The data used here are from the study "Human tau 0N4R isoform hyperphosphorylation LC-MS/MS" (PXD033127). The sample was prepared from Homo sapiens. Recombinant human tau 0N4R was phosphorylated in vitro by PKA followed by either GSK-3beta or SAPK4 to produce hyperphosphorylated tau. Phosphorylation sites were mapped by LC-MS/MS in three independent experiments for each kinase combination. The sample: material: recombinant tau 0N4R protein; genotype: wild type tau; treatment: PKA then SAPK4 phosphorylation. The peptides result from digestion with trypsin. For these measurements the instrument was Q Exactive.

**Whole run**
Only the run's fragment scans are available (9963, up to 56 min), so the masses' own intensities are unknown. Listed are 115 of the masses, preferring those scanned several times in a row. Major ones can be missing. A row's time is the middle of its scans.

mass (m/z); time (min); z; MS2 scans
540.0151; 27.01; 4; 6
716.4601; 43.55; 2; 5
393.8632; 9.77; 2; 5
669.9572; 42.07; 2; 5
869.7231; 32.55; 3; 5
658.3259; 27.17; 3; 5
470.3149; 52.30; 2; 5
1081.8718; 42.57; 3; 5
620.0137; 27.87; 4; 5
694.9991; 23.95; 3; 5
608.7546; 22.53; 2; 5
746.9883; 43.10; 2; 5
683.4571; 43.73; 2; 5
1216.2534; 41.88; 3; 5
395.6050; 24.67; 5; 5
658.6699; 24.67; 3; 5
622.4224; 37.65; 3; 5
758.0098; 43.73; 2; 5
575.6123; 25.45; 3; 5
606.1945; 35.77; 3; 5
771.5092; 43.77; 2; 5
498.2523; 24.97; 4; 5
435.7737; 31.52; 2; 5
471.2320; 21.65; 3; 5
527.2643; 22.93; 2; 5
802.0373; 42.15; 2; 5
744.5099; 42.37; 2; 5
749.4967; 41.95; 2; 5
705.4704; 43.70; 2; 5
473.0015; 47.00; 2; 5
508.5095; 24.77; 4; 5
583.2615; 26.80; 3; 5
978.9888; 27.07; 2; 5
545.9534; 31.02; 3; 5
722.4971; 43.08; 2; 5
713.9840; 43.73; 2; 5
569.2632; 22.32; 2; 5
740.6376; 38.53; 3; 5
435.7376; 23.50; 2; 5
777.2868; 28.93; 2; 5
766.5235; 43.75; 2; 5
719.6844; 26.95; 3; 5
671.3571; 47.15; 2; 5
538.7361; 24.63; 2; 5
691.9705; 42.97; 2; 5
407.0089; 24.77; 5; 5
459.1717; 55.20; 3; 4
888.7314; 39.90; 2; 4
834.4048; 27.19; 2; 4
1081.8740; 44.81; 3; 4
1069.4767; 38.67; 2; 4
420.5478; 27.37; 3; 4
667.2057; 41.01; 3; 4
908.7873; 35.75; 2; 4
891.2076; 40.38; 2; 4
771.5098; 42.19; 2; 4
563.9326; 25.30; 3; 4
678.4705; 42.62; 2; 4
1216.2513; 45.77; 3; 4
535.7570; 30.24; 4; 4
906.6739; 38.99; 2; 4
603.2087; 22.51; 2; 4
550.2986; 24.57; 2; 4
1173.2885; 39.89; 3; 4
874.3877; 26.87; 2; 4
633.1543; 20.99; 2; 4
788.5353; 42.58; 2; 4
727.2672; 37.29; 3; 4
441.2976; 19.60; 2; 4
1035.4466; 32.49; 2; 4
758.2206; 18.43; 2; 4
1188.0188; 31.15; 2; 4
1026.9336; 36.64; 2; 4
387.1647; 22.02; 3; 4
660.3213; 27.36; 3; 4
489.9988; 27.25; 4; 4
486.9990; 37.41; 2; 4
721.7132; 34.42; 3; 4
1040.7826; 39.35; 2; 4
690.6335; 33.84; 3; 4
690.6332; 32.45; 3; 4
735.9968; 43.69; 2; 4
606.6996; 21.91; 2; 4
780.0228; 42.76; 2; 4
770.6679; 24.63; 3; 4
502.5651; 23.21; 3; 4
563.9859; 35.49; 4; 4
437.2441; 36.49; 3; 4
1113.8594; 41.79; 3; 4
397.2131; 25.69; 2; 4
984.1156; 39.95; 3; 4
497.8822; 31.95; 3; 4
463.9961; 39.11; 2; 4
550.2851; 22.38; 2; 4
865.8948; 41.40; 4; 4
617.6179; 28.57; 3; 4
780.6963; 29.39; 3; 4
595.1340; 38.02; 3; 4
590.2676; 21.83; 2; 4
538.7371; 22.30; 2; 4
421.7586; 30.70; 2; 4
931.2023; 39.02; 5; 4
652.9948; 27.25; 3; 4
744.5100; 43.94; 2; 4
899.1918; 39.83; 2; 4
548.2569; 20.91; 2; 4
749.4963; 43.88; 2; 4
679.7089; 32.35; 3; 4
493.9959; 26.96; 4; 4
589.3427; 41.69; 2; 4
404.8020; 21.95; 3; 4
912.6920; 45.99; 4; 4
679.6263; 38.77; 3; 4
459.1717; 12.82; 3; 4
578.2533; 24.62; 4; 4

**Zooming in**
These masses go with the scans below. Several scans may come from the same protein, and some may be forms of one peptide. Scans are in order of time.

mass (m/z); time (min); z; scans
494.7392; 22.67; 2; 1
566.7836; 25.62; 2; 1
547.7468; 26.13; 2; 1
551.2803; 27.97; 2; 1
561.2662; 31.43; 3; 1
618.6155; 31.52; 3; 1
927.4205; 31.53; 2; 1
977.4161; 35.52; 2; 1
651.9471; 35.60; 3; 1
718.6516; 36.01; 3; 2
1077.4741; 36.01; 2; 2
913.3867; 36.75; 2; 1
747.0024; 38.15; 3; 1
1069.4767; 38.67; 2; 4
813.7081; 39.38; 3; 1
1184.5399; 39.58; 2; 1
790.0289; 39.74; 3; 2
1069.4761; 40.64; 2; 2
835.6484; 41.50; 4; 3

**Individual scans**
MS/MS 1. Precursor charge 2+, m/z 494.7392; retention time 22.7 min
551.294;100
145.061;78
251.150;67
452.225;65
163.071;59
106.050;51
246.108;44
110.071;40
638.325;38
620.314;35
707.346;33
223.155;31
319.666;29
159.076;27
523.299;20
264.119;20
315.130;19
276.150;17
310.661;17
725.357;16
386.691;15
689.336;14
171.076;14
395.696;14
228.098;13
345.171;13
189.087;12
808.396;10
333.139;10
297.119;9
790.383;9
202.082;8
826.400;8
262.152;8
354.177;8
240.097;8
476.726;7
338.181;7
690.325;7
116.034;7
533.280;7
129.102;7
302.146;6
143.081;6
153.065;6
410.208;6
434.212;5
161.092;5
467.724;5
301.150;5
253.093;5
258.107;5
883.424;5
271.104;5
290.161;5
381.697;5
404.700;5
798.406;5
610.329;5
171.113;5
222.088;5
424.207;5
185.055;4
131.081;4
Peptide: HLSNVSSTGS
Probability: 99%
From: Microtubule-associated protein tau (MAPT, P10636)
Fragment ions:
106.050: y(1)
110.071: Imm-H
131.081: internal TG-CO
145.061: y(2)-H2O
159.076: internal TG
161.092: internal ST-CO
163.071: y(2)
171.076: internal ST-H2O
189.087: internal ST
202.082: internal SN
223.155: a(2)
246.108: y(3)-H2O
251.150: b(2)
264.119: y(3)
276.150: b(5)++
301.150: internal SNV
310.661: b(6)-H2O++
319.666: b(6)++
333.139: y(4)-H2O
338.181: b(3)
354.177: b(7)-H2O++
404.700: b(8)-H2O++
434.212: b(4)-H2O
452.225: b(4)
523.299: a(5)
533.280: b(5)-H2O
551.294: b(5)
610.329: a(6)
620.314: b(6)-H2O
638.325: b(6)
707.346: b(7)-H2O
725.357: b(7)
798.406: a(8)
808.396: b(8)-H2O
826.400: b(8)
883.424: b(9)

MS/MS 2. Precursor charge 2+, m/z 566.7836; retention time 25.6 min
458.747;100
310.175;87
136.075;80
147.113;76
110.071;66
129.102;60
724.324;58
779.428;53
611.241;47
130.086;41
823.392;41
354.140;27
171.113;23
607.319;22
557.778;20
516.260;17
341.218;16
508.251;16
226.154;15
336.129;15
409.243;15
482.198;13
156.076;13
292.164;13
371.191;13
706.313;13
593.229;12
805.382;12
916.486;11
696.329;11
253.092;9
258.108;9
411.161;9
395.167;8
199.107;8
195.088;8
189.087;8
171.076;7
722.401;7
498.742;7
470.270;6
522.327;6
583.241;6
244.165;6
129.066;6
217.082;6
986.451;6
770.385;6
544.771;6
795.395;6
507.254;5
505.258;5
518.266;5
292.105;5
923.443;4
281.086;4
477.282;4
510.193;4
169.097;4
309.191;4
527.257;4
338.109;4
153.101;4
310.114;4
Peptide: TDHGAEIVYK
Probability: 99%
From: Microtubule-associated protein tau (MAPT, P10636)
Fragment ions:
110.071: Imm-H
129.066: internal GA
129.102: y(1)-H2O
130.086: y(1)-NH3
136.075: Imm-Y
147.113: y(1)
189.087: a(2)
195.088: internal HG
217.082: b(2)
253.092: internal DH
258.108: internal GAE
292.164: y(2)-H2O
310.114: internal DHG
310.175: y(2)
336.129: b(3)-H2O
354.140: b(3)
371.191: internal GAEI
395.167: internal HGAE
409.243: y(3)
411.161: b(4)
458.747: y(8)++
482.198: b(5)
507.254: y(9)-H2O++
516.260: y(9)++
522.327: y(4)
557.778: parent-H2O++
583.241: a(6)
593.229: b(6)-H2O
611.241: b(6)
696.329: a(7)
706.313: b(7)-H2O
722.401: y(6)
724.324: b(7)
779.428: y(7)
795.395: a(8)
805.382: b(8)-H2O
823.392: b(8)
916.486: y(8)
986.451: b(9)

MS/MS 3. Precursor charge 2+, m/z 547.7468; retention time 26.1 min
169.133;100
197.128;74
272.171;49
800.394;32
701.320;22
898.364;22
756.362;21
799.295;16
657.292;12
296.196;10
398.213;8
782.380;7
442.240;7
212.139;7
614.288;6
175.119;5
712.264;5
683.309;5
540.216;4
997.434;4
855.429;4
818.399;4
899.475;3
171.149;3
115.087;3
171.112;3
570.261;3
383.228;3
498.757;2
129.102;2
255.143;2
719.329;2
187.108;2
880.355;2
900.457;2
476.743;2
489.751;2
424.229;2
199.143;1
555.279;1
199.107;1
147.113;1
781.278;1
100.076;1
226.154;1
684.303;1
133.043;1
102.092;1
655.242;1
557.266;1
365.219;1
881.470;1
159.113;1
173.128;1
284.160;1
Peptide: PVVSGDTS[Phospho]PR
Probability: 90%
Other contenders: PVVSGDT[Phospho]SPR, 5%
From: Microtubule-associated protein tau (MAPT, P10636)
Fragment ions for the first candidate:
159.113: internal VS-CO
169.133: a(2)
171.149: internal VV-CO
175.119: y(1)
187.108: internal VS
197.128: b(2)
199.143: internal VV
255.143: y(2)-NH3
272.171: y(2)
296.196: b(3)
365.219: b(4)-H2O
383.228: b(4)
442.240: y(4)-H3PO4
498.757: parent-H3PO4++
540.216: y(4)
555.279: b(6)
557.266: y(5)-H3PO4
614.288: y(6)-H3PO4
655.242: y(5)
701.320: y(7)-H3PO4
712.264: y(6)
781.278: y(7)-H2O
799.295: y(7)
800.394: y(8)-H3PO4
880.355: y(8)-H2O
898.364: y(8)
997.434: y(9)

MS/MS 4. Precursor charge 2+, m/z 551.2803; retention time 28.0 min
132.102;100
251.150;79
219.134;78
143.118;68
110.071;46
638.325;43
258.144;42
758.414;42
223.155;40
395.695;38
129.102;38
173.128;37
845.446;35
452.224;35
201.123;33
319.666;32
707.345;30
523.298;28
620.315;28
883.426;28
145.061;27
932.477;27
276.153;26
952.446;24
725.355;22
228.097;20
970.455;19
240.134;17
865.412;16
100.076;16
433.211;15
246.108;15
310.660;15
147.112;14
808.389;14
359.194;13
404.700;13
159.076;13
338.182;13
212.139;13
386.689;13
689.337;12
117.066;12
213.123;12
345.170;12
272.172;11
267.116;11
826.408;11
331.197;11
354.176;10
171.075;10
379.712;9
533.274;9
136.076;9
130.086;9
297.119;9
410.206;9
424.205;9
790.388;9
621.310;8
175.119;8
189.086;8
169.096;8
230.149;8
Against scan 1, this peptide measures about 113.08 Da heavier. Shared peaks include scan 1's b(2), b(3), b(4), b(6), b(6)++, b(7), b(8) and b(9). Shifted by that mass: scan 1's y(1) to 219.134 (y(2) here), y(2) to 276.153 (y(3) here).
Peptide: HLSNVSSTGSI
Probability: 99%
From: Microtubule-associated protein tau (MAPT, P10636)
Fragment ions:
110.071: Imm-H
117.066: internal GS-CO
132.102: y(1)
145.061: internal GS
159.076: internal TG
171.075: internal ST-H2O
189.086: internal ST
201.123: y(2)-H2O
219.134: y(2)
223.155: a(2)
228.097: internal STG-H2O
246.108: internal STG
251.150: b(2)
258.144: y(3)-H2O
276.153: y(3)
310.660: b(6)-H2O++
319.666: b(6)++
338.182: b(3)
354.176: b(7)-H2O++
359.194: y(4)-H2O
404.700: b(8)-H2O++
433.211: b(9)-H2O++
452.224: b(4)
620.315: b(6)-H2O
638.325: b(6)
707.345: b(7)-H2O
725.355: b(7)
808.389: b(8)-H2O
826.408: b(8)
865.412: b(9)-H2O
883.426: b(9)
952.446: b(10)-H2O
970.455: b(10)

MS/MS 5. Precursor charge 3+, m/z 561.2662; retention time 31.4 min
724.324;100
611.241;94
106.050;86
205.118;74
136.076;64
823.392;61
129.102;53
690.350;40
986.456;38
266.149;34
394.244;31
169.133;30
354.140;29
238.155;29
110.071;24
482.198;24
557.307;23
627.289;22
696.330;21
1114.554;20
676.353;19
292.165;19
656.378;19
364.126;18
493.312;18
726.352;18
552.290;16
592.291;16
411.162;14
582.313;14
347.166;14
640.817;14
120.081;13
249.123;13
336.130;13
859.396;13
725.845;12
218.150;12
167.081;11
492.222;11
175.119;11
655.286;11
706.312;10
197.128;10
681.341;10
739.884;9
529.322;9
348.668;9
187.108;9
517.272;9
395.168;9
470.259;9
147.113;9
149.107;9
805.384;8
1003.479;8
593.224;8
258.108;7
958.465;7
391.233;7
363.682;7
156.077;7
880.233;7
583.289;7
Compared with scan 2, this peptide measures about 549.22 Da heavier. Recurring here: scan 2's b(3), b(4), b(5), b(6), b(7), b(8) and b(9). Shifted by that mass: scan 2's y(1) to 696.330 (y(6) here), y(2) to 859.396 (y(7) here), y(3) to 958.465 (y(8) here).
Peptide: TDHGAEIVYKS[Phospho]PVVS
Probability: 99%
From: Microtubule-associated protein tau (MAPT, P10636)
Fragment ions:
106.050: y(1)
110.071: Imm-H
136.076: Imm-Y
169.133: internal PV-CO
187.108: y(2)-H2O
197.128: internal PV
205.118: y(2)
258.108: internal GAE
292.165: internal YK
336.130: b(3)-H2O
348.668: y(6)++
354.140: b(3)
364.126: internal S[Phospho]PV
391.233: internal VYK
395.168: internal HGAE
411.162: b(4)
470.259: y(5)-H3PO4
482.198: b(5)
492.222: internal KS[Phospho]PV
592.291: b(11)-H3PO4++
593.224: b(6)-H2O
611.241: b(6)
640.817: b(12)-H3PO4++
690.350: b(13)-H3PO4++
696.330: y(6)
706.312: b(7)-H2O
724.324: b(7)
739.884: b(14)-H3PO4++
805.384: b(8)-H2O
823.392: b(8)
859.396: y(7)
958.465: y(8)
986.456: b(9)
1114.554: b(10)

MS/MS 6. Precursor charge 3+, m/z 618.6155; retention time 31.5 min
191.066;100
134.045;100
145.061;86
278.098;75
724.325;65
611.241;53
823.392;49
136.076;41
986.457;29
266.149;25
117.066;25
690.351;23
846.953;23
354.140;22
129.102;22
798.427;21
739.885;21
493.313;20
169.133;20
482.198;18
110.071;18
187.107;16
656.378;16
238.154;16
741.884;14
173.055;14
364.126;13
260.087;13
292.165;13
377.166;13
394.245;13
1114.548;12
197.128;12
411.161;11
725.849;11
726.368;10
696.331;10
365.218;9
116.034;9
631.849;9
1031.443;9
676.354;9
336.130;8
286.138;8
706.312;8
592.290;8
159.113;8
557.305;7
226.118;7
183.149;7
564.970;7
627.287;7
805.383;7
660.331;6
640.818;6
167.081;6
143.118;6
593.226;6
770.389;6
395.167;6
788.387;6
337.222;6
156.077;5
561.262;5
Compared with scan 5, this peptide measures about 172.05 Da heavier. Recurring here: that scan's b(3), b(4), b(5), b(6), b(7), b(8), b(9) and b(10). Moved by the same mass: that scan's y(1) to 278.098 (y(3) here), y(2) to 377.166 (y(4) here), y(7) to 1031.443 (y(9) here).
Peptide: TDHGAEIVYKS[Phospho]PVVSGD
Probability: 99%
From: Microtubule-associated protein tau (MAPT, P10636)
Fragment ions:
110.071: Imm-H
116.034: y(1)-H2O
117.066: internal SG-CO
134.045: y(1)
136.076: Imm-Y
145.061: internal SG
159.113: internal VS-CO
169.133: internal PV-CO
173.055: y(2)-H2O
187.107: internal VS
191.066: y(2)
197.128: internal PV
260.087: y(3)-H2O
278.098: y(3)
292.165: internal YK
336.130: b(3)-H2O
354.140: b(3)
364.126: internal S[Phospho]PV
377.166: y(4)
395.167: internal HGAE
411.161: b(4)
482.198: b(5)
592.290: b(11)-H3PO4++
593.226: b(6)-H2O
611.241: b(6)
640.818: b(12)-H3PO4++
690.351: b(13)-H3PO4++
696.331: a(7)
706.312: b(7)-H2O
724.325: b(7)
739.885: b(14)-H3PO4++
770.389: y(15)-H3PO4++
805.383: b(8)-H2O
823.392: b(8)
986.457: b(9)
1031.443: y(9)
1114.548: b(10)

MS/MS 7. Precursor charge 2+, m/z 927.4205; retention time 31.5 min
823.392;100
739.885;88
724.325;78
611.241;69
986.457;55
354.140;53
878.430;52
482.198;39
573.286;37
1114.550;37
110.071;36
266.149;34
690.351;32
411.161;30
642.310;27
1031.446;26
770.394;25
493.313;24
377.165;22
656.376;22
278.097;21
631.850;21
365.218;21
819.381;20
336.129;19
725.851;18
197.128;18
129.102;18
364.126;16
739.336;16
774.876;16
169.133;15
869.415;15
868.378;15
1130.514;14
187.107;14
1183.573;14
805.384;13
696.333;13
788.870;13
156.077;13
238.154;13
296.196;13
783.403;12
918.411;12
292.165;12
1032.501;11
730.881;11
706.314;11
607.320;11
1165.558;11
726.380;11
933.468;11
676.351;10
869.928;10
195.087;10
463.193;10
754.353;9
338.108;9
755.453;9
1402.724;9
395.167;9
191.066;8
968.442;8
The same neutral mass as scan 6, at another charge and at about the same time. Recurring here: scan 6's b(7), b(8), b(9), b(10), y(2), y(3), y(4) and y(9).
Peptide: TDHGAEIVYKS[Phospho]PVVSGD
Probability: 99%
From: Microtubule-associated protein tau (MAPT, P10636)
Fragment ions:
110.071: Imm-H
169.133: internal PV-CO
187.107: internal VS
191.066: y(2)
195.087: internal HG
197.128: internal PV
278.097: y(3)
292.165: internal YK
296.196: internal PVV
336.129: b(3)-H2O
354.140: b(3)
364.126: internal S[Phospho]PV
377.165: y(4)
395.167: internal HGAE
411.161: b(4)
463.193: internal S[Phospho]PVV
482.198: b(5)
573.286: y(6)
611.241: b(6)
642.310: y(7)-H3PO4
690.351: b(13)-H3PO4++
696.333: a(7)
706.314: b(7)-H2O
724.325: b(7)
739.336: b(13)++
739.885: b(14)-H3PO4++
783.403: b(15)-H3PO4++
788.870: b(14)++
805.384: b(8)-H2O
819.381: y(15)++
823.392: b(8)
868.378: y(8)
878.430: parent-H3PO4++
918.411: parent-H2O++
933.468: y(9)-H3PO4
968.442: b(9)-H2O
986.457: b(9)
1031.446: y(9)
1114.550: b(10)
1130.514: y(10)
1183.573: b(11)-H3PO4
1402.724: y(14)-H3PO4

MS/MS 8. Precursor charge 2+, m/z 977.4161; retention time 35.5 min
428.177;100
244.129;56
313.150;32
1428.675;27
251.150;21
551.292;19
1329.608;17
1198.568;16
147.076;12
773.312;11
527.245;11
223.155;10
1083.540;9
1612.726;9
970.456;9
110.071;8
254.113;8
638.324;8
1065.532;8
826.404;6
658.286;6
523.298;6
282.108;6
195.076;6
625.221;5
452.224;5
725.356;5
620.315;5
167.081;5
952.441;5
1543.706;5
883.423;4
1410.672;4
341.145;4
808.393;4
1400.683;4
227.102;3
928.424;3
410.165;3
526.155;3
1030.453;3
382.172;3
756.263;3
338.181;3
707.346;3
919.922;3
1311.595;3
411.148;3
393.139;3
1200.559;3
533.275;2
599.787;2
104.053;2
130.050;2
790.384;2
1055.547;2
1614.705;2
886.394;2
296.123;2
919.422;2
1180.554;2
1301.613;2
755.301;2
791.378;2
Relative to scan 4, the neutral mass is about 852.27 Da heavier. Shared peaks include scan 4's b(2), b(3), b(4), b(6), b(7), b(8), b(9) and b(10).
Peptide: HLSNVSSTGSIDMVDS[Phospho]PQ
Probability: 99%
From: Microtubule-associated protein tau (MAPT, P10636)
Fragment ions:
104.053: Imm-M
110.071: Imm-H
130.050: y(1)-NH3
147.076: y(1)
223.155: a(2)
227.102: y(2)-NH3
244.129: y(2)
251.150: b(2)
313.150: y(3)-H3PO4
338.181: b(3)
428.177: y(4)-H3PO4
452.224: b(4)
523.298: a(5)
526.155: y(4)
527.245: y(5)-H3PO4
551.292: b(5)
599.787: b(12)++
620.315: b(6)-H2O
625.221: y(5)
638.324: b(6)
658.286: y(6)-H3PO4
707.346: b(7)-H2O
725.356: b(7)
756.263: y(6)
773.312: y(7)-H3PO4
808.393: b(8)-H2O
826.404: b(8)
883.423: b(9)
886.394: y(8)-H3PO4
928.424: parent-H3PO4++
952.441: b(10)-H2O
970.456: b(10)
1030.453: y(10)-H3PO4
1055.547: a(11)
1065.532: b(11)-H2O
1083.540: b(11)
1180.554: b(12)-H2O
1198.568: b(12)
1301.613: a(13)
1311.595: b(13)-H2O
1329.608: b(13)
1400.683: a(14)
1410.672: b(14)-H2O
1428.675: b(14)
1543.706: b(15)
1612.726: b(16)-H3PO4

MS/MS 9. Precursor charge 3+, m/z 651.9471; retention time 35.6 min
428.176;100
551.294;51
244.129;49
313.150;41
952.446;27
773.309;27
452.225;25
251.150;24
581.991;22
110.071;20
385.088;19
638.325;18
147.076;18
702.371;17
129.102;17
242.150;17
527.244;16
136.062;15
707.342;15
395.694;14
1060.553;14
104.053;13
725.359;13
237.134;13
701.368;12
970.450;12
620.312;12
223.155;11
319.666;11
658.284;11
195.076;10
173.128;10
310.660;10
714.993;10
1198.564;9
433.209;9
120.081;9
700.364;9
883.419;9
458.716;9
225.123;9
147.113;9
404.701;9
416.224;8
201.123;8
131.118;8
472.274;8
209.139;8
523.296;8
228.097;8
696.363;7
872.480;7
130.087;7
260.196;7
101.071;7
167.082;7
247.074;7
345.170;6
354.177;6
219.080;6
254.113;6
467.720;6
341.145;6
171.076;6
Same neutral mass as scan 8, in a different charge state and at about the same time. Shared peaks include that scan's b(5), b(6), b(7), b(9), b(10), b(12), y(1) and y(2).
Peptide: HLSNVSSTGSIDMVDS[Phospho]PQ
Probability: 99%
From: Microtubule-associated protein tau (MAPT, P10636)
Fragment ions:
101.071: Imm-Q
104.053: Imm-M
110.071: Imm-H
147.076: y(1)
173.128: internal LS-CO
201.123: internal LS
219.080: internal DM-CO
223.155: a(2)
244.129: y(2)
247.074: internal DM
251.150: b(2)
310.660: b(6)-H2O++
313.150: y(3)-H3PO4
319.666: b(6)++
354.177: b(7)-H2O++
404.701: b(8)-H2O++
428.176: y(4)-H3PO4
433.209: b(9)-H2O++
452.225: b(4)
523.296: a(5)
527.244: y(5)-H3PO4
551.294: b(5)
620.312: b(6)-H2O
638.325: b(6)
658.284: y(6)-H3PO4
707.342: b(7)-H2O
725.359: b(7)
773.309: y(7)-H3PO4
883.419: b(9)
952.446: b(10)-H2O
970.450: b(10)
1198.564: b(12)

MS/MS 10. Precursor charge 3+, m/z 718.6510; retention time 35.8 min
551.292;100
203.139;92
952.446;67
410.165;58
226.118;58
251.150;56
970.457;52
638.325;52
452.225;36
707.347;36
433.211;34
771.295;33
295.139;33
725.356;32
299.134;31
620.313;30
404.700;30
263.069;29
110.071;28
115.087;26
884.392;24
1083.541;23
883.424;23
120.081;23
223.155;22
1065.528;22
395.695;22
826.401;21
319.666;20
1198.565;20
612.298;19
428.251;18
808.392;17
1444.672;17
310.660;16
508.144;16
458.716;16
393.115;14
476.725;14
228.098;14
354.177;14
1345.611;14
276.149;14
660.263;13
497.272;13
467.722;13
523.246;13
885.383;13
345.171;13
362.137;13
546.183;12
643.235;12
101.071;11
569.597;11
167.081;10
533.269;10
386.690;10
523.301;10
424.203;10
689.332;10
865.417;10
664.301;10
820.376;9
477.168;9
Compared with scan 9, this peptide measures about 200.11 Da heavier. Recurring here: that scan's b(4), b(5), b(6), b(6)++, b(7), b(9), b(10) and b(12).
Peptide: HLSNVSSTGSIDM[Oxidation]VDS[Phospho]PQLA
Probability: 99%
From: Microtubule-associated protein tau (MAPT, P10636)
Fragment ions:
101.071: Imm-Q
110.071: Imm-H
203.139: y(2)
223.155: a(2)
226.118: internal PQ
251.150: b(2)
263.069: internal DM[Oxidation]
276.149: b(5)++
310.660: b(6)-H2O++
319.666: b(6)++
354.177: b(7)-H2O++
362.137: internal DM[Oxidation]V
393.115: internal S[Phospho]PQ
404.700: b(8)-H2O++
428.251: y(4)
433.211: b(9)-H2O++
452.225: b(4)
476.725: b(10)-H2O++
497.272: y(5)-H3PO4
508.144: internal DS[Phospho]PQ
523.301: a(5)
533.269: b(11)-H2O++
551.292: b(5)
612.298: y(6)-H3PO4
620.313: b(6)-H2O
638.325: b(6)
664.301: b(13)-H2O++
707.347: b(7)-H2O
725.356: b(7)
808.392: b(8)-H2O
826.401: b(8)
865.417: b(9)-H2O
883.424: b(9)
952.446: b(10)-H2O
970.457: b(10)
1065.528: b(11)-H2O
1083.541: b(11)
1198.565: b(12)
1345.611: b(13)
1444.672: b(14)

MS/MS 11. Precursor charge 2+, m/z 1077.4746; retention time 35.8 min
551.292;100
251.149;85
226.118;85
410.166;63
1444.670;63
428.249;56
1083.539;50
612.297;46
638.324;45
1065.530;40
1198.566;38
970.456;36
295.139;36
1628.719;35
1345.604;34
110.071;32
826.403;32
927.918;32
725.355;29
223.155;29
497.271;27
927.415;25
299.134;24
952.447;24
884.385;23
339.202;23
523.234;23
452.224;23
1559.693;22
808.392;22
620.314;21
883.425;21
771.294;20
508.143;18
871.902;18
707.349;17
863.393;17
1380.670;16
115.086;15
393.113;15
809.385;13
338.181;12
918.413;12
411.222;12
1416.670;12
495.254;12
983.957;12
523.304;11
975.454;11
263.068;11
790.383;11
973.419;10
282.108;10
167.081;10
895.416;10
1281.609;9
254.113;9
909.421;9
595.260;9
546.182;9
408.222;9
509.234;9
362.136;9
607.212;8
The same neutral mass as scan 10, at another charge and at about the same time. The peaks in common include that scan's b(8), b(9), b(10), b(11), b(12), b(13), b(14) and y(4).
Peptide: HLSNVSSTGSIDM[Oxidation]VDS[Phospho]PQLA
Probability: 99%
From: Microtubule-associated protein tau (MAPT, P10636)
Fragment ions:
110.071: Imm-H
223.155: a(2)
226.118: internal PQ
251.149: b(2)
263.068: internal DM[Oxidation]
338.181: b(3)
339.202: internal PQL
362.136: internal DM[Oxidation]V
393.113: internal S[Phospho]PQ
411.222: y(4)-NH3
428.249: y(4)
452.224: b(4)
497.271: y(5)-H3PO4
508.143: internal DS[Phospho]PQ
551.292: b(5)
612.297: y(6)-H3PO4
620.314: b(6)-H2O
638.324: b(6)
707.349: b(7)-H2O
725.355: b(7)
808.392: b(8)-H2O
809.385: b(8)-NH3
826.403: b(8)
863.393: b(17)-H3PO4++
883.425: b(9)
927.415: b(18)-H3PO4++
927.918: b(18)-H3PO4++ iso1
952.447: b(10)-H2O
970.456: b(10)
973.419: y(9)-H3PO4
983.957: b(19)-H3PO4++
1065.530: b(11)-H2O
1083.539: b(11)
1198.566: b(12)
1281.609: b(13)-CH4SO
1345.604: b(13)
1380.670: b(14)-CH4SO
1416.670: a(14)
1444.670: b(14)
1559.693: b(15)
1628.719: b(16)-H3PO4

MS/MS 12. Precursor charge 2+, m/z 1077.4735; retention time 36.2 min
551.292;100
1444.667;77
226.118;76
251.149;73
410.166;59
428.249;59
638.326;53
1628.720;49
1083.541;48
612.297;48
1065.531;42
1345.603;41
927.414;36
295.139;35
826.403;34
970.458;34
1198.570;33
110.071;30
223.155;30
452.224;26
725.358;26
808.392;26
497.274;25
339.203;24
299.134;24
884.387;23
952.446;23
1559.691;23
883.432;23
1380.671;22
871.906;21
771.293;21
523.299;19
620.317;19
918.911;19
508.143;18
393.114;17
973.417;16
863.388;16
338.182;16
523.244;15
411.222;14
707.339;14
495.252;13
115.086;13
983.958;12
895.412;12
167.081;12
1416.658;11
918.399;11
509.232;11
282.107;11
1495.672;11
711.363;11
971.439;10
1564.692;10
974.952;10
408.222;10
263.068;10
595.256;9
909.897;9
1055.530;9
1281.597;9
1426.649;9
Same neutral mass as scan 10, in a different charge state and at about the same time. Shared peaks include that scan's b(8), b(9), b(10), b(11), b(12), b(13), b(14) and y(4).
Peptide: HLSNVSSTGSIDM[Oxidation]VDS[Phospho]PQLA
Probability: 99%
From: Microtubule-associated protein tau (MAPT, P10636)
Fragment ions:
110.071: Imm-H
223.155: a(2)
226.118: internal PQ
251.149: b(2)
263.068: internal DM[Oxidation]
338.182: b(3)
339.203: internal PQL
393.114: internal S[Phospho]PQ
411.222: y(4)-NH3
428.249: y(4)
452.224: b(4)
497.274: y(5)-H3PO4
508.143: internal DS[Phospho]PQ
523.299: a(5)
551.292: b(5)
612.297: y(6)-H3PO4
620.317: b(6)-H2O
638.326: b(6)
707.339: b(7)-H2O
711.363: y(7)-H3PO4
725.358: b(7)
808.392: b(8)-H2O
826.403: b(8)
863.388: b(17)-H3PO4++
883.432: b(9)
927.414: b(18)-H3PO4++
952.446: b(10)-H2O
970.458: b(10)
983.958: b(19)-H3PO4++
1065.531: b(11)-H2O
1083.541: b(11)
1198.570: b(12)
1281.597: b(13)-CH4SO
1345.603: b(13)
1380.671: b(14)-CH4SO
1426.649: b(14)-H2O
1444.667: b(14)
1559.691: b(15)
1628.720: b(16)-H3PO4

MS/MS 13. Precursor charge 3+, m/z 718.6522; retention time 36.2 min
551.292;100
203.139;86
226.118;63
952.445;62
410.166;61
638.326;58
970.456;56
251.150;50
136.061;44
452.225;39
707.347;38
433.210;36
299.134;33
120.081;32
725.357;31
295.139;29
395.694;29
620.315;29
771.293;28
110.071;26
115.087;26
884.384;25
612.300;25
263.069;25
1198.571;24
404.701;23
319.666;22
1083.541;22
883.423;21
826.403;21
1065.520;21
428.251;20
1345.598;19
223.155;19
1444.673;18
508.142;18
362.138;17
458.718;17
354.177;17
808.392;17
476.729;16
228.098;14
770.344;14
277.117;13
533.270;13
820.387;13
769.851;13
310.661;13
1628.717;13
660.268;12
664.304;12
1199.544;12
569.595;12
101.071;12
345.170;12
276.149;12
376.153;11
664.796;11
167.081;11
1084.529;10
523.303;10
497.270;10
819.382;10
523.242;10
Same neutral mass as scan 11, in a different charge state and at about the same time. Recurring here: that scan's b(8), b(9), b(10), b(11), b(12), b(13), b(14) and y(4).
Peptide: HLSNVSSTGSIDM[Oxidation]VDS[Phospho]PQLA
Probability: 99%
From: Microtubule-associated protein tau (MAPT, P10636)
Fragment ions:
101.071: Imm-Q
110.071: Imm-H
203.139: y(2)
223.155: a(2)
226.118: internal PQ
251.150: b(2)
263.069: internal DM[Oxidation]
276.149: b(5)++
310.661: b(6)-H2O++
319.666: b(6)++
354.177: b(7)-H2O++
362.138: internal DM[Oxidation]V
376.153: internal IDM[Oxidation]
404.701: b(8)-H2O++
428.251: y(4)
433.210: b(9)-H2O++
452.225: b(4)
476.729: b(10)-H2O++
497.270: y(5)-H3PO4
508.142: internal DS[Phospho]PQ
533.270: b(11)-H2O++
551.292: b(5)
612.300: y(6)-H3PO4
620.315: b(6)-H2O
638.326: b(6)
664.304: b(13)-H2O++
664.796: b(13)-NH3++
707.347: b(7)-H2O
725.357: b(7)
808.392: b(8)-H2O
826.403: b(8)
883.423: b(9)
952.445: b(10)-H2O
970.456: b(10)
1065.520: b(11)-H2O
1083.541: b(11)
1198.571: b(12)
1345.598: b(13)
1444.673: b(14)
1628.717: b(16)-H3PO4

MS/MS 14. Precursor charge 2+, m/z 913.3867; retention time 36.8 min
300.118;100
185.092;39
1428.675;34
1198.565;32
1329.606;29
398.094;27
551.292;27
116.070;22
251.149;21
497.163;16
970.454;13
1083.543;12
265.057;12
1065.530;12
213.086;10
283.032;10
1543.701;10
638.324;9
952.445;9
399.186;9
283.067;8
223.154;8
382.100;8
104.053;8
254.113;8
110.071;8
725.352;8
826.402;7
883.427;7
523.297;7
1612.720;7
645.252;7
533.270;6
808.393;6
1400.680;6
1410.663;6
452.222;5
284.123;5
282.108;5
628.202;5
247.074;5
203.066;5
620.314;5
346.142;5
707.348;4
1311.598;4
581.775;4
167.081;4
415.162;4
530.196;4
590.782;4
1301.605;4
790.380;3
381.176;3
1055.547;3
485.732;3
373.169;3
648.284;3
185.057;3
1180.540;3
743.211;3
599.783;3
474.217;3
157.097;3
Against scan 8, the neutral mass is about 128.06 Da lighter. Recurring here: scan 8's b(9), b(10), b(11), b(12), b(12)++, b(13), b(14) and b(15). Moved by the same mass: scan 8's y(2) to 116.070 (y(1) here), y(4) to 398.094 (y(3) here), y(5) to 497.163 (y(4) here), y(6) to 628.202 (y(5) here).
Peptide: HLSNVSSTGSIDMVDS[Phospho]P
Probability: 99%
From: Microtubule-associated protein tau (MAPT, P10636)
Fragment ions:
104.053: Imm-M
110.071: Imm-H
116.070: y(1)
185.092: y(2)-H3PO4
223.154: a(2)
247.074: internal DM
251.149: b(2)
265.057: y(2)-H2O
283.032: internal DS[Phospho]
283.067: y(2)
300.118: y(3)-H3PO4
346.142: internal DMV
373.169: internal GSID
382.100: internal VDS[Phospho]
398.094: y(3)
399.186: y(4)-H3PO4
452.222: b(4)
485.732: b(10)++
497.163: y(4)
523.297: a(5)
533.270: b(11)-H2O++
551.292: b(5)
590.782: b(12)-H2O++
599.783: b(12)++
620.314: b(6)-H2O
628.202: y(5)
638.324: b(6)
645.252: y(6)-H3PO4
707.348: b(7)-H2O
725.352: b(7)
808.393: b(8)-H2O
826.402: b(8)
883.427: b(9)
952.445: b(10)-H2O
970.454: b(10)
1055.547: a(11)
1065.530: b(11)-H2O
1083.543: b(11)
1198.565: b(12)
1301.605: a(13)
1311.598: b(13)-H2O
1329.606: b(13)
1400.680: a(14)
1410.663: b(14)-H2O
1428.675: b(14)
1543.701: b(15)
1612.720: b(16)-H3PO4

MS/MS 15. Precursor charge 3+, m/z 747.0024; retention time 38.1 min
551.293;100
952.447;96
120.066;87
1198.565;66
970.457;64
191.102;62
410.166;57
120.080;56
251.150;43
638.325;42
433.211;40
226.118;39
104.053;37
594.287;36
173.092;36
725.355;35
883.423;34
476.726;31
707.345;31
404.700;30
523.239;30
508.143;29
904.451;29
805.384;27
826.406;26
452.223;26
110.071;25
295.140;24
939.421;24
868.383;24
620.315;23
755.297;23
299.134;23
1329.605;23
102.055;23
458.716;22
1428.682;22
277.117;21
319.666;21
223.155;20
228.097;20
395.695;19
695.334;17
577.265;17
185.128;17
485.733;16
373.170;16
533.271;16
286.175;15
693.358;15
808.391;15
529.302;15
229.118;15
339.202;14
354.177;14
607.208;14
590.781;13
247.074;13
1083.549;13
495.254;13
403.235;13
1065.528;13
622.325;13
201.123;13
Against scan 9, the neutral mass is about 285.17 Da heavier. The peaks in common include that scan's b(4), b(5), b(6), b(6)++, b(7), b(9), b(10) and b(12). Shifted by that mass: that scan's y(2) to 529.302 (y(5) here).
Peptide: HLSNVSSTGSIDMVDS[Phospho]PQLAT
Probability: 99%
From: Microtubule-associated protein tau (MAPT, P10636)
Fragment ions:
102.055: y(1)-H2O
104.053: Imm-M
110.071: Imm-H
120.066: y(1)
173.092: y(2)-H2O
185.128: internal LA
191.102: y(2)
201.123: internal LS
223.155: a(2)
226.118: internal PQ
229.118: internal ID
247.074: internal DM
251.150: b(2)
286.175: y(3)-H2O
319.666: b(6)++
339.202: internal PQL
354.177: b(7)-H2O++
373.170: internal GSID
404.700: b(8)-H2O++
433.211: b(9)-H2O++
452.223: b(4)
476.726: b(10)-H2O++
485.733: b(10)++
508.143: internal DS[Phospho]PQ
529.302: y(5)
533.271: b(11)-H2O++
551.293: b(5)
590.781: b(12)-H2O++
620.315: b(6)-H2O
638.325: b(6)
707.345: b(7)-H2O
725.355: b(7)
808.391: b(8)-H2O
826.406: b(8)
883.423: b(9)
952.447: b(10)-H2O
970.457: b(10)
1065.528: b(11)-H2O
1083.549: b(11)
1198.565: b(12)
1329.605: b(13)
1428.682: b(14)

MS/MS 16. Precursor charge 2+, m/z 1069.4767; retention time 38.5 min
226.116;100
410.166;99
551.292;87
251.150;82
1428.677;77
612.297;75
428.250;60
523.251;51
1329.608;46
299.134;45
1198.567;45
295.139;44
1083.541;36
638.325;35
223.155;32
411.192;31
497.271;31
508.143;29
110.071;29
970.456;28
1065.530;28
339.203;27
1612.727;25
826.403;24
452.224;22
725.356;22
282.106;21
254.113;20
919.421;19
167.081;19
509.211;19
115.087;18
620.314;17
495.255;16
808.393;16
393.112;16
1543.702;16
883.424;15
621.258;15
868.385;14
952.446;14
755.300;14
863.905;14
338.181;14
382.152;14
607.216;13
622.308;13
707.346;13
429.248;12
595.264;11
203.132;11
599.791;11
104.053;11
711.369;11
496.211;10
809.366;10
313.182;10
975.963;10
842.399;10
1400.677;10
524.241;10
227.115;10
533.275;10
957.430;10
Relative to scan 10, the neutral mass is about 15.99 Da lighter. Shared peaks include that scan's b(6), b(7), b(8), b(9), b(10), b(11), b(12) and y(4). Shifted by that mass: that scan's b(13) to 1329.608, b(14) to 1428.677.
Peptide: HLSNVSSTGSIDMVDS[Phospho]PQLA
Probability: 99%
From: Microtubule-associated protein tau (MAPT, P10636)
Fragment ions:
104.053: Imm-M
110.071: Imm-H
223.155: a(2)
226.116: internal PQ
251.150: b(2)
338.181: b(3)
339.203: internal PQL
428.250: y(4)
452.224: b(4)
497.271: y(5)-H3PO4
508.143: internal DS[Phospho]PQ
551.292: b(5)
599.791: b(12)++
612.297: y(6)-H3PO4
620.314: b(6)-H2O
638.325: b(6)
707.346: b(7)-H2O
711.369: y(7)-H3PO4
725.356: b(7)
808.393: b(8)-H2O
826.403: b(8)
842.399: y(8)-H3PO4
883.424: b(9)
919.421: b(18)-H3PO4++
952.446: b(10)-H2O
957.430: y(9)-H3PO4
970.456: b(10)
975.963: b(19)-H3PO4++
1065.530: b(11)-H2O
1083.541: b(11)
1198.567: b(12)
1329.608: b(13)
1400.677: a(14)
1428.677: b(14)
1543.702: b(15)
1612.727: b(16)-H3PO4

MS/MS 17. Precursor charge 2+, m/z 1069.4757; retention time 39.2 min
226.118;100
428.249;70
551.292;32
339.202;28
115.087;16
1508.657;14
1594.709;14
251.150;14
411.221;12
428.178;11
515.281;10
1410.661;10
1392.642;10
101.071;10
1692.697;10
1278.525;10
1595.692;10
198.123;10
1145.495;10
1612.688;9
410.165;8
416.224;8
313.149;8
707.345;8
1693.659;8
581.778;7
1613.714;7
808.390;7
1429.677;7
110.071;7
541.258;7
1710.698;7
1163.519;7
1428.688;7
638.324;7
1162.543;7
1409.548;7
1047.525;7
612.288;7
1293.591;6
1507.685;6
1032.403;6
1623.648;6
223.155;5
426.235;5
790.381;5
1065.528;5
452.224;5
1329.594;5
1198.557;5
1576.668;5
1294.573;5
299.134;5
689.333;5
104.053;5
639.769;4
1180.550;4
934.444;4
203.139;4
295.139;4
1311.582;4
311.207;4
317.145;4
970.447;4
The same precursor as scan 16. A modification may sit on another residue here, which would move the fragments between the two sites. The peaks in common include scan 16's b(2), b(4), b(5), b(6) and y(4).
Peptide: HLSNVSS[Phospho]TGSIDMVDSPQLA
Probability: 55%
Other contenders: HLSNVSST[Phospho]GSIDMVDSPQLA, 40%
From: Microtubule-associated protein tau (MAPT, P10636)
Fragment ions for the first candidate:
101.071: Imm-Q
104.053: Imm-M
110.071: Imm-H
198.123: internal PQ-CO
203.139: y(2)
223.155: a(2)
226.118: internal PQ
251.150: b(2)
295.139: internal SPQ-H2O
313.149: internal SPQ
339.202: internal PQL
411.221: y(4)-NH3
426.235: internal SPQL
428.178: internal DSPQ
428.249: y(4)
452.224: b(4)
515.281: y(5)
551.292: b(5)
638.324: b(6)
639.769: b(12)++
707.345: b(7)-H3PO4
808.390: b(8)-H3PO4
1032.403: b(10)-H2O
1065.528: b(11)-H3PO4
1145.495: b(11)-H2O
1180.550: b(12)-H3PO4
1278.525: b(12)
1410.661: b(14)-H3PO4
1692.697: b(16)-H2O
1693.659: b(16)-NH3
1710.698: b(16)

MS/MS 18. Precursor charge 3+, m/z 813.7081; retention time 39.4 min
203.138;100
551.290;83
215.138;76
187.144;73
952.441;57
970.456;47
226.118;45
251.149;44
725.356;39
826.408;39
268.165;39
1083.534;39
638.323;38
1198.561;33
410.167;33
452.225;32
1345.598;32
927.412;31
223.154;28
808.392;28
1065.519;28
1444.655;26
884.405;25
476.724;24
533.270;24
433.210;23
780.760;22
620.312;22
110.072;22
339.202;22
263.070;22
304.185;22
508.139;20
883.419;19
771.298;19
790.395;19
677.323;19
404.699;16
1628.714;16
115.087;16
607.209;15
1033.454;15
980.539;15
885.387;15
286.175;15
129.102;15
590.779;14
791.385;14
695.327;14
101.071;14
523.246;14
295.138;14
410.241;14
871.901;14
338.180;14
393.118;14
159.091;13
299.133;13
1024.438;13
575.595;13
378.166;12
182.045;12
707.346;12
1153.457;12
Against scan 13, this peptide measures about 285.17 Da heavier. The peaks in common include that scan's b(8), b(9), b(10), b(11), b(12), b(13), b(14) and y(2).
Peptide: HLSNVSSTGSIDM[Oxidation]VDS[Phospho]PQLATLA
Probability: 98%
From: Microtubule-associated protein tau (MAPT, P10636)
Fragment ions:
101.071: Imm-Q
110.072: Imm-H
187.144: internal TL-CO
203.138: y(2)
215.138: internal TL
223.154: a(2)
226.118: internal PQ
251.149: b(2)
263.070: internal DM[Oxidation]
286.175: y(3)-H2O
304.185: y(3)
338.180: b(3)
339.202: internal PQL
393.118: internal S[Phospho]PQ
404.699: b(8)-H2O++
433.210: b(9)-H2O++
452.225: b(4)
476.724: b(10)-H2O++
508.139: internal DS[Phospho]PQ
533.270: b(11)-H2O++
551.290: b(5)
590.779: b(12)-H2O++
620.312: b(6)-H2O
638.323: b(6)
707.346: b(7)-H2O
725.356: b(7)
808.392: b(8)-H2O
826.408: b(8)
883.419: b(9)
927.412: b(18)-H3PO4++
952.441: b(10)-H2O
970.456: b(10)
1024.438: b(19)-NH3++
1065.519: b(11)-H2O
1083.534: b(11)
1198.561: b(12)
1345.598: b(13)
1444.655: b(14)
1628.714: b(16)-H3PO4

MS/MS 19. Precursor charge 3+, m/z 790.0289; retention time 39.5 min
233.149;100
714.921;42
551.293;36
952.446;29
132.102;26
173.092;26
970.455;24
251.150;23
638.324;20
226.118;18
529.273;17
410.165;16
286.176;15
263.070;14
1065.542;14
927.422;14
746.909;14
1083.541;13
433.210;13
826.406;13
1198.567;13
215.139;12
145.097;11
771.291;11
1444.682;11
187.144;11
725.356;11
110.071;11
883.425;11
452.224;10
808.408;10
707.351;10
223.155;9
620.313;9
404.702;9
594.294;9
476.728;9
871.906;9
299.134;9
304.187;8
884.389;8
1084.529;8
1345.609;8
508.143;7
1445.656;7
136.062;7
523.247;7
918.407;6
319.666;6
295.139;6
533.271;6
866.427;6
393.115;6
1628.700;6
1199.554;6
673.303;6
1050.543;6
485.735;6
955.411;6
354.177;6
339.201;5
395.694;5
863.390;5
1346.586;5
Relative to scan 18, this peptide measures about 71.04 Da lighter. The peaks in common include scan 18's b(7), b(8), b(9), b(10), b(11), b(12), b(13) and b(14). Moved by the same mass: that scan's y(2) to 132.102 (y(1) here), y(3) to 233.149 (y(2) here).
Peptide: HLSNVSSTGSIDM[Oxidation]VDS[Phospho]PQLATL
Probability: 99%
From: Microtubule-associated protein tau (MAPT, P10636)
Fragment ions:
110.071: Imm-H
132.102: y(1)
145.097: internal AT-CO
173.092: internal AT
215.139: y(2)-H2O
223.155: a(2)
226.118: internal PQ
233.149: y(2)
251.150: b(2)
263.070: internal DM[Oxidation]
286.176: y(3)-H2O
304.187: y(3)
319.666: b(6)++
339.201: internal PQL
354.177: b(7)-H2O++
393.115: internal S[Phospho]PQ
404.702: b(8)-H2O++
433.210: b(9)-H2O++
452.224: b(4)
476.728: b(10)-H2O++
485.735: b(10)++
508.143: internal DS[Phospho]PQ
533.271: b(11)-H2O++
551.293: b(5)
620.313: b(6)-H2O
638.324: b(6)
673.303: b(13)++
707.351: b(7)-H2O
725.356: b(7)
826.406: b(8)
863.390: b(17)-H3PO4++
883.425: b(9)
927.422: b(18)-H3PO4++
952.446: b(10)-H2O
970.455: b(10)
1083.541: b(11)
1198.567: b(12)
1345.609: b(13)
1444.682: b(14)

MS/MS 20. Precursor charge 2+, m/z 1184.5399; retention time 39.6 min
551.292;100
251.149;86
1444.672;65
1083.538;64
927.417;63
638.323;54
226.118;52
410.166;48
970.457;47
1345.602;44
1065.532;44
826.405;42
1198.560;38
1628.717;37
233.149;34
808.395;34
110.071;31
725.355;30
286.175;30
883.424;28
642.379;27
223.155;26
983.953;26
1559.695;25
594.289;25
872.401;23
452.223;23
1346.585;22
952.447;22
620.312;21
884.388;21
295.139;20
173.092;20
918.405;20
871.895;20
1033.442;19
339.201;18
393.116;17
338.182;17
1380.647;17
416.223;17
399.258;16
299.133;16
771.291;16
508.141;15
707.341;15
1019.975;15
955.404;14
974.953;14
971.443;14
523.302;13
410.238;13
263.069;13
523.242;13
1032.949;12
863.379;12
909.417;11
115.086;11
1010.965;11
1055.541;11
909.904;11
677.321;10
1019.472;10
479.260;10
The same neutral mass as scan 19, at another charge and at about the same time. Recurring here: that scan's b(8), b(9), b(10), b(11), b(12), b(13), b(14) and y(2).
Peptide: HLSNVSSTGSIDM[Oxidation]VDS[Phospho]PQLATL
Probability: 99%
From: Microtubule-associated protein tau (MAPT, P10636)
Fragment ions:
110.071: Imm-H
173.092: internal AT
223.155: a(2)
226.118: internal PQ
233.149: y(2)
251.149: b(2)
263.069: internal DM[Oxidation]
286.175: y(3)-H2O
338.182: b(3)
339.201: internal PQL
393.116: internal S[Phospho]PQ
399.258: y(4)-H2O
410.238: internal PQLA
452.223: b(4)
508.141: internal DS[Phospho]PQ
551.292: b(5)
620.312: b(6)-H2O
638.323: b(6)
642.379: y(6)
707.341: b(7)-H2O
725.355: b(7)
808.395: b(8)-H2O
826.405: b(8)
883.424: b(9)
927.417: b(18)-H3PO4++
952.447: b(10)-H2O
970.457: b(10)
983.953: b(19)-H3PO4++
1019.472: b(20)-H3PO4++
1019.975: b(20)-H3PO4++ iso1
1032.949: b(19)++
1033.442: b(19)++ iso1
1055.541: a(11)
1065.532: b(11)-H2O
1083.538: b(11)
1198.560: b(12)
1345.602: b(13)
1444.672: b(14)
1559.695: b(15)
1628.717: b(16)-H3PO4

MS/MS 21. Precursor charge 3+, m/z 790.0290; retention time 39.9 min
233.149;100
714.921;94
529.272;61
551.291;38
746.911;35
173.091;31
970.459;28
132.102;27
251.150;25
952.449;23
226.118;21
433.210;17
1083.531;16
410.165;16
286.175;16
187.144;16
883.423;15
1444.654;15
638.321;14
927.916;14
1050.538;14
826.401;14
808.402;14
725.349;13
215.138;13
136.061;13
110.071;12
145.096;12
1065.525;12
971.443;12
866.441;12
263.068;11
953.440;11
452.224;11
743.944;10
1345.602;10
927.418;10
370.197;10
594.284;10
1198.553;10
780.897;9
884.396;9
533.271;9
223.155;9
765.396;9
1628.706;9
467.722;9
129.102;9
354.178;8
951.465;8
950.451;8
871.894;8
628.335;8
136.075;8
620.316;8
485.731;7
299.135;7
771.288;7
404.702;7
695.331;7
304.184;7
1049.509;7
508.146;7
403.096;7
The same neutral mass as scan 20, in a different charge state and at about the same time. Shared peaks include scan 20's b(8), b(9), b(10), b(11), b(12), b(13), b(14) and y(2).
Peptide: HLSNVSSTGSIDM[Oxidation]VDS[Phospho]PQLATL
Probability: 99%
From: Microtubule-associated protein tau (MAPT, P10636)
Fragment ions:
110.071: Imm-H
132.102: y(1)
145.096: internal AT-CO
173.091: internal AT
215.138: y(2)-H2O
223.155: a(2)
226.118: internal PQ
233.149: y(2)
251.150: b(2)
263.068: internal DM[Oxidation]
286.175: y(3)-H2O
304.184: y(3)
354.178: b(7)-H2O++
404.702: b(8)-H2O++
433.210: b(9)-H2O++
452.224: b(4)
485.731: b(10)++
508.146: internal DS[Phospho]PQ
533.271: b(11)-H2O++
551.291: b(5)
620.316: b(6)-H2O
638.321: b(6)
725.349: b(7)
808.402: b(8)-H2O
826.401: b(8)
883.423: b(9)
927.418: b(18)-H3PO4++
927.916: b(18)-H3PO4++ iso1
952.449: b(10)-H2O
953.440: b(10)-NH3
970.459: b(10)
1065.525: b(11)-H2O
1083.531: b(11)
1198.553: b(12)
1345.602: b(13)
1444.654: b(14)
1628.706: b(16)-H3PO4

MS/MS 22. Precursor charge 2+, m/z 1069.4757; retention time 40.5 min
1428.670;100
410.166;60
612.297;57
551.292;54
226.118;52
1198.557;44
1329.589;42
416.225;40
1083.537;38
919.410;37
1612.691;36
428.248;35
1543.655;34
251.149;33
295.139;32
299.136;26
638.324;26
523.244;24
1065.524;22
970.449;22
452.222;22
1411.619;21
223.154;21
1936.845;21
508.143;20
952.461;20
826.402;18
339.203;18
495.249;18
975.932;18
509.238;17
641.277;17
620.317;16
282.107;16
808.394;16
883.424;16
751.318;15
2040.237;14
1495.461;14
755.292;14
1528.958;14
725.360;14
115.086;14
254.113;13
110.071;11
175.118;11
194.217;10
Same precursor as scan 16, but 2 min later. Shared peaks include scan 16's b(7), b(8), b(9), b(10), b(11), b(12), b(14) and y(4).
Peptide: HLSNVSSTGSIDMVDS[Phospho]PQLA
Probability: 99%
From: Microtubule-associated protein tau (MAPT, P10636)
Fragment ions:
110.071: Imm-H
223.154: a(2)
226.118: internal PQ
251.149: b(2)
339.203: internal PQL
428.248: y(4)
452.222: b(4)
508.143: internal DS[Phospho]PQ
551.292: b(5)
612.297: y(6)-H3PO4
620.317: b(6)-H2O
638.324: b(6)
725.360: b(7)
808.394: b(8)-H2O
826.402: b(8)
883.424: b(9)
919.410: b(18)-H3PO4++
970.449: b(10)
1065.524: b(11)-H2O
1083.537: b(11)
1198.557: b(12)
1428.670: b(14)

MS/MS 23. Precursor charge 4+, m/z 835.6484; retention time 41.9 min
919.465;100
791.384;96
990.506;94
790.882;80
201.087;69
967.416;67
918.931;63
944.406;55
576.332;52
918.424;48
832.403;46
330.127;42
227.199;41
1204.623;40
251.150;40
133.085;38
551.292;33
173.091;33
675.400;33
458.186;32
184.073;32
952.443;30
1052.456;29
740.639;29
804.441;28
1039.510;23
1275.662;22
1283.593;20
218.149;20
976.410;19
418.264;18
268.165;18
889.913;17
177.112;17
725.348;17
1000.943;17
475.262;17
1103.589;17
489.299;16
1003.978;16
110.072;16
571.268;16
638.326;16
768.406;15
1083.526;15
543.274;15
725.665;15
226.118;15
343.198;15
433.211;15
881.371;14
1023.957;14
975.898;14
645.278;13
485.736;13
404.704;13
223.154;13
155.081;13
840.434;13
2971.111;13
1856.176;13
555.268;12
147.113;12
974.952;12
Peptide: HLSNVSST[Phospho]GSIDM[Oxidation]VDSPQLATLADEVSASLAK
Probability: 45%
Other contenders: HLSNVSSTGSIDM[Oxidation]VDS[Phospho]PQLATLADEVSASLAK, 35%; HLSNVSS[Phospho]TGSIDM[Oxidation]VDSPQLATLADEVSASLAK, 10%; HLSNVSSTGS[Phospho]IDM[Oxidation]VDSPQLATLADEVSASLAK, 5%
From: Microtubule-associated protein tau (MAPT, P10636)
Fragment ions for the first candidate:
110.072: Imm-H
147.113: y(1)
155.081: internal AT-H2O
173.091: internal AT
218.149: y(2)
223.154: a(2)
226.118: internal PQ
251.150: b(2)
343.198: internal ASLA
404.704: b(8)-H3PO4++
418.264: y(4)
433.211: b(9)-H3PO4++
489.299: y(5)
551.292: b(5)
576.332: y(6)
638.326: b(6)
675.400: y(7)
725.348: b(7)
804.441: y(8)
919.465: y(9)
952.443: b(10)-H3PO4
967.416: b(18)-H2O++
976.410: b(18)++
990.506: y(10)
1023.957: b(19)-H2O++
1103.589: y(11)
1204.623: y(12)
1275.662: y(13)

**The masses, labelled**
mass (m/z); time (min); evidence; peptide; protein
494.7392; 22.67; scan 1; HLSNVSSTGS; MAPT
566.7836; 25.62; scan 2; TDHGAEIVYK; MAPT
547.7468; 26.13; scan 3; PVVSGDTS[Phospho]PR (site uncertain); MAPT
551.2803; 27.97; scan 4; HLSNVSSTGSI; MAPT
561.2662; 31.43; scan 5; TDHGAEIVYKS[Phospho]PVVS; MAPT
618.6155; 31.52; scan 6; TDHGAEIVYKS[Phospho]PVVSGD; MAPT
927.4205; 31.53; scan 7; TDHGAEIVYKS[Phospho]PVVSGD; MAPT
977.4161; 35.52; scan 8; HLSNVSSTGSIDMVDS[Phospho]PQ; MAPT
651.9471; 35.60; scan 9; HLSNVSSTGSIDMVDS[Phospho]PQ; MAPT
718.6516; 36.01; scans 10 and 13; HLSNVSSTGSIDM[Oxidation]VDS[Phospho]PQLA; MAPT
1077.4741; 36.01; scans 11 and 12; HLSNVSSTGSIDM[Oxidation]VDS[Phospho]PQLA; MAPT
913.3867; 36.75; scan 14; HLSNVSSTGSIDMVDS[Phospho]P; MAPT
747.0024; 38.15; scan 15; HLSNVSSTGSIDMVDS[Phospho]PQLAT; MAPT
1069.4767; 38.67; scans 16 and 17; HLSNVSSTGSIDMVDS[Phospho]PQLA; MAPT
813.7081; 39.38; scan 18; HLSNVSSTGSIDM[Oxidation]VDS[Phospho]PQLATLA; MAPT
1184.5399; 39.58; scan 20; HLSNVSSTGSIDM[Oxidation]VDS[Phospho]PQLATL; MAPT
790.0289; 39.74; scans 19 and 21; HLSNVSSTGSIDM[Oxidation]VDS[Phospho]PQLATL; MAPT
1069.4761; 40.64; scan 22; HLSNVSSTGSIDMVDS[Phospho]PQLA; MAPT
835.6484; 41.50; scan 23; HLSNVSST[Phospho]GSIDM[Oxidation]VDSPQLATLADEVSASLAK (site uncertain); MAPT

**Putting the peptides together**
- Scans 1, 2, 3, 4, 5, 6, 7, 8, 9, 10, 11, 12, 13, 14, 15, 16, 17, 18, 19, 20, 21, 22 and 23: 13 peptides of Microtubule-associated protein tau (MAPT, P10636). These scans cover residues 703-755 of its 758 residues.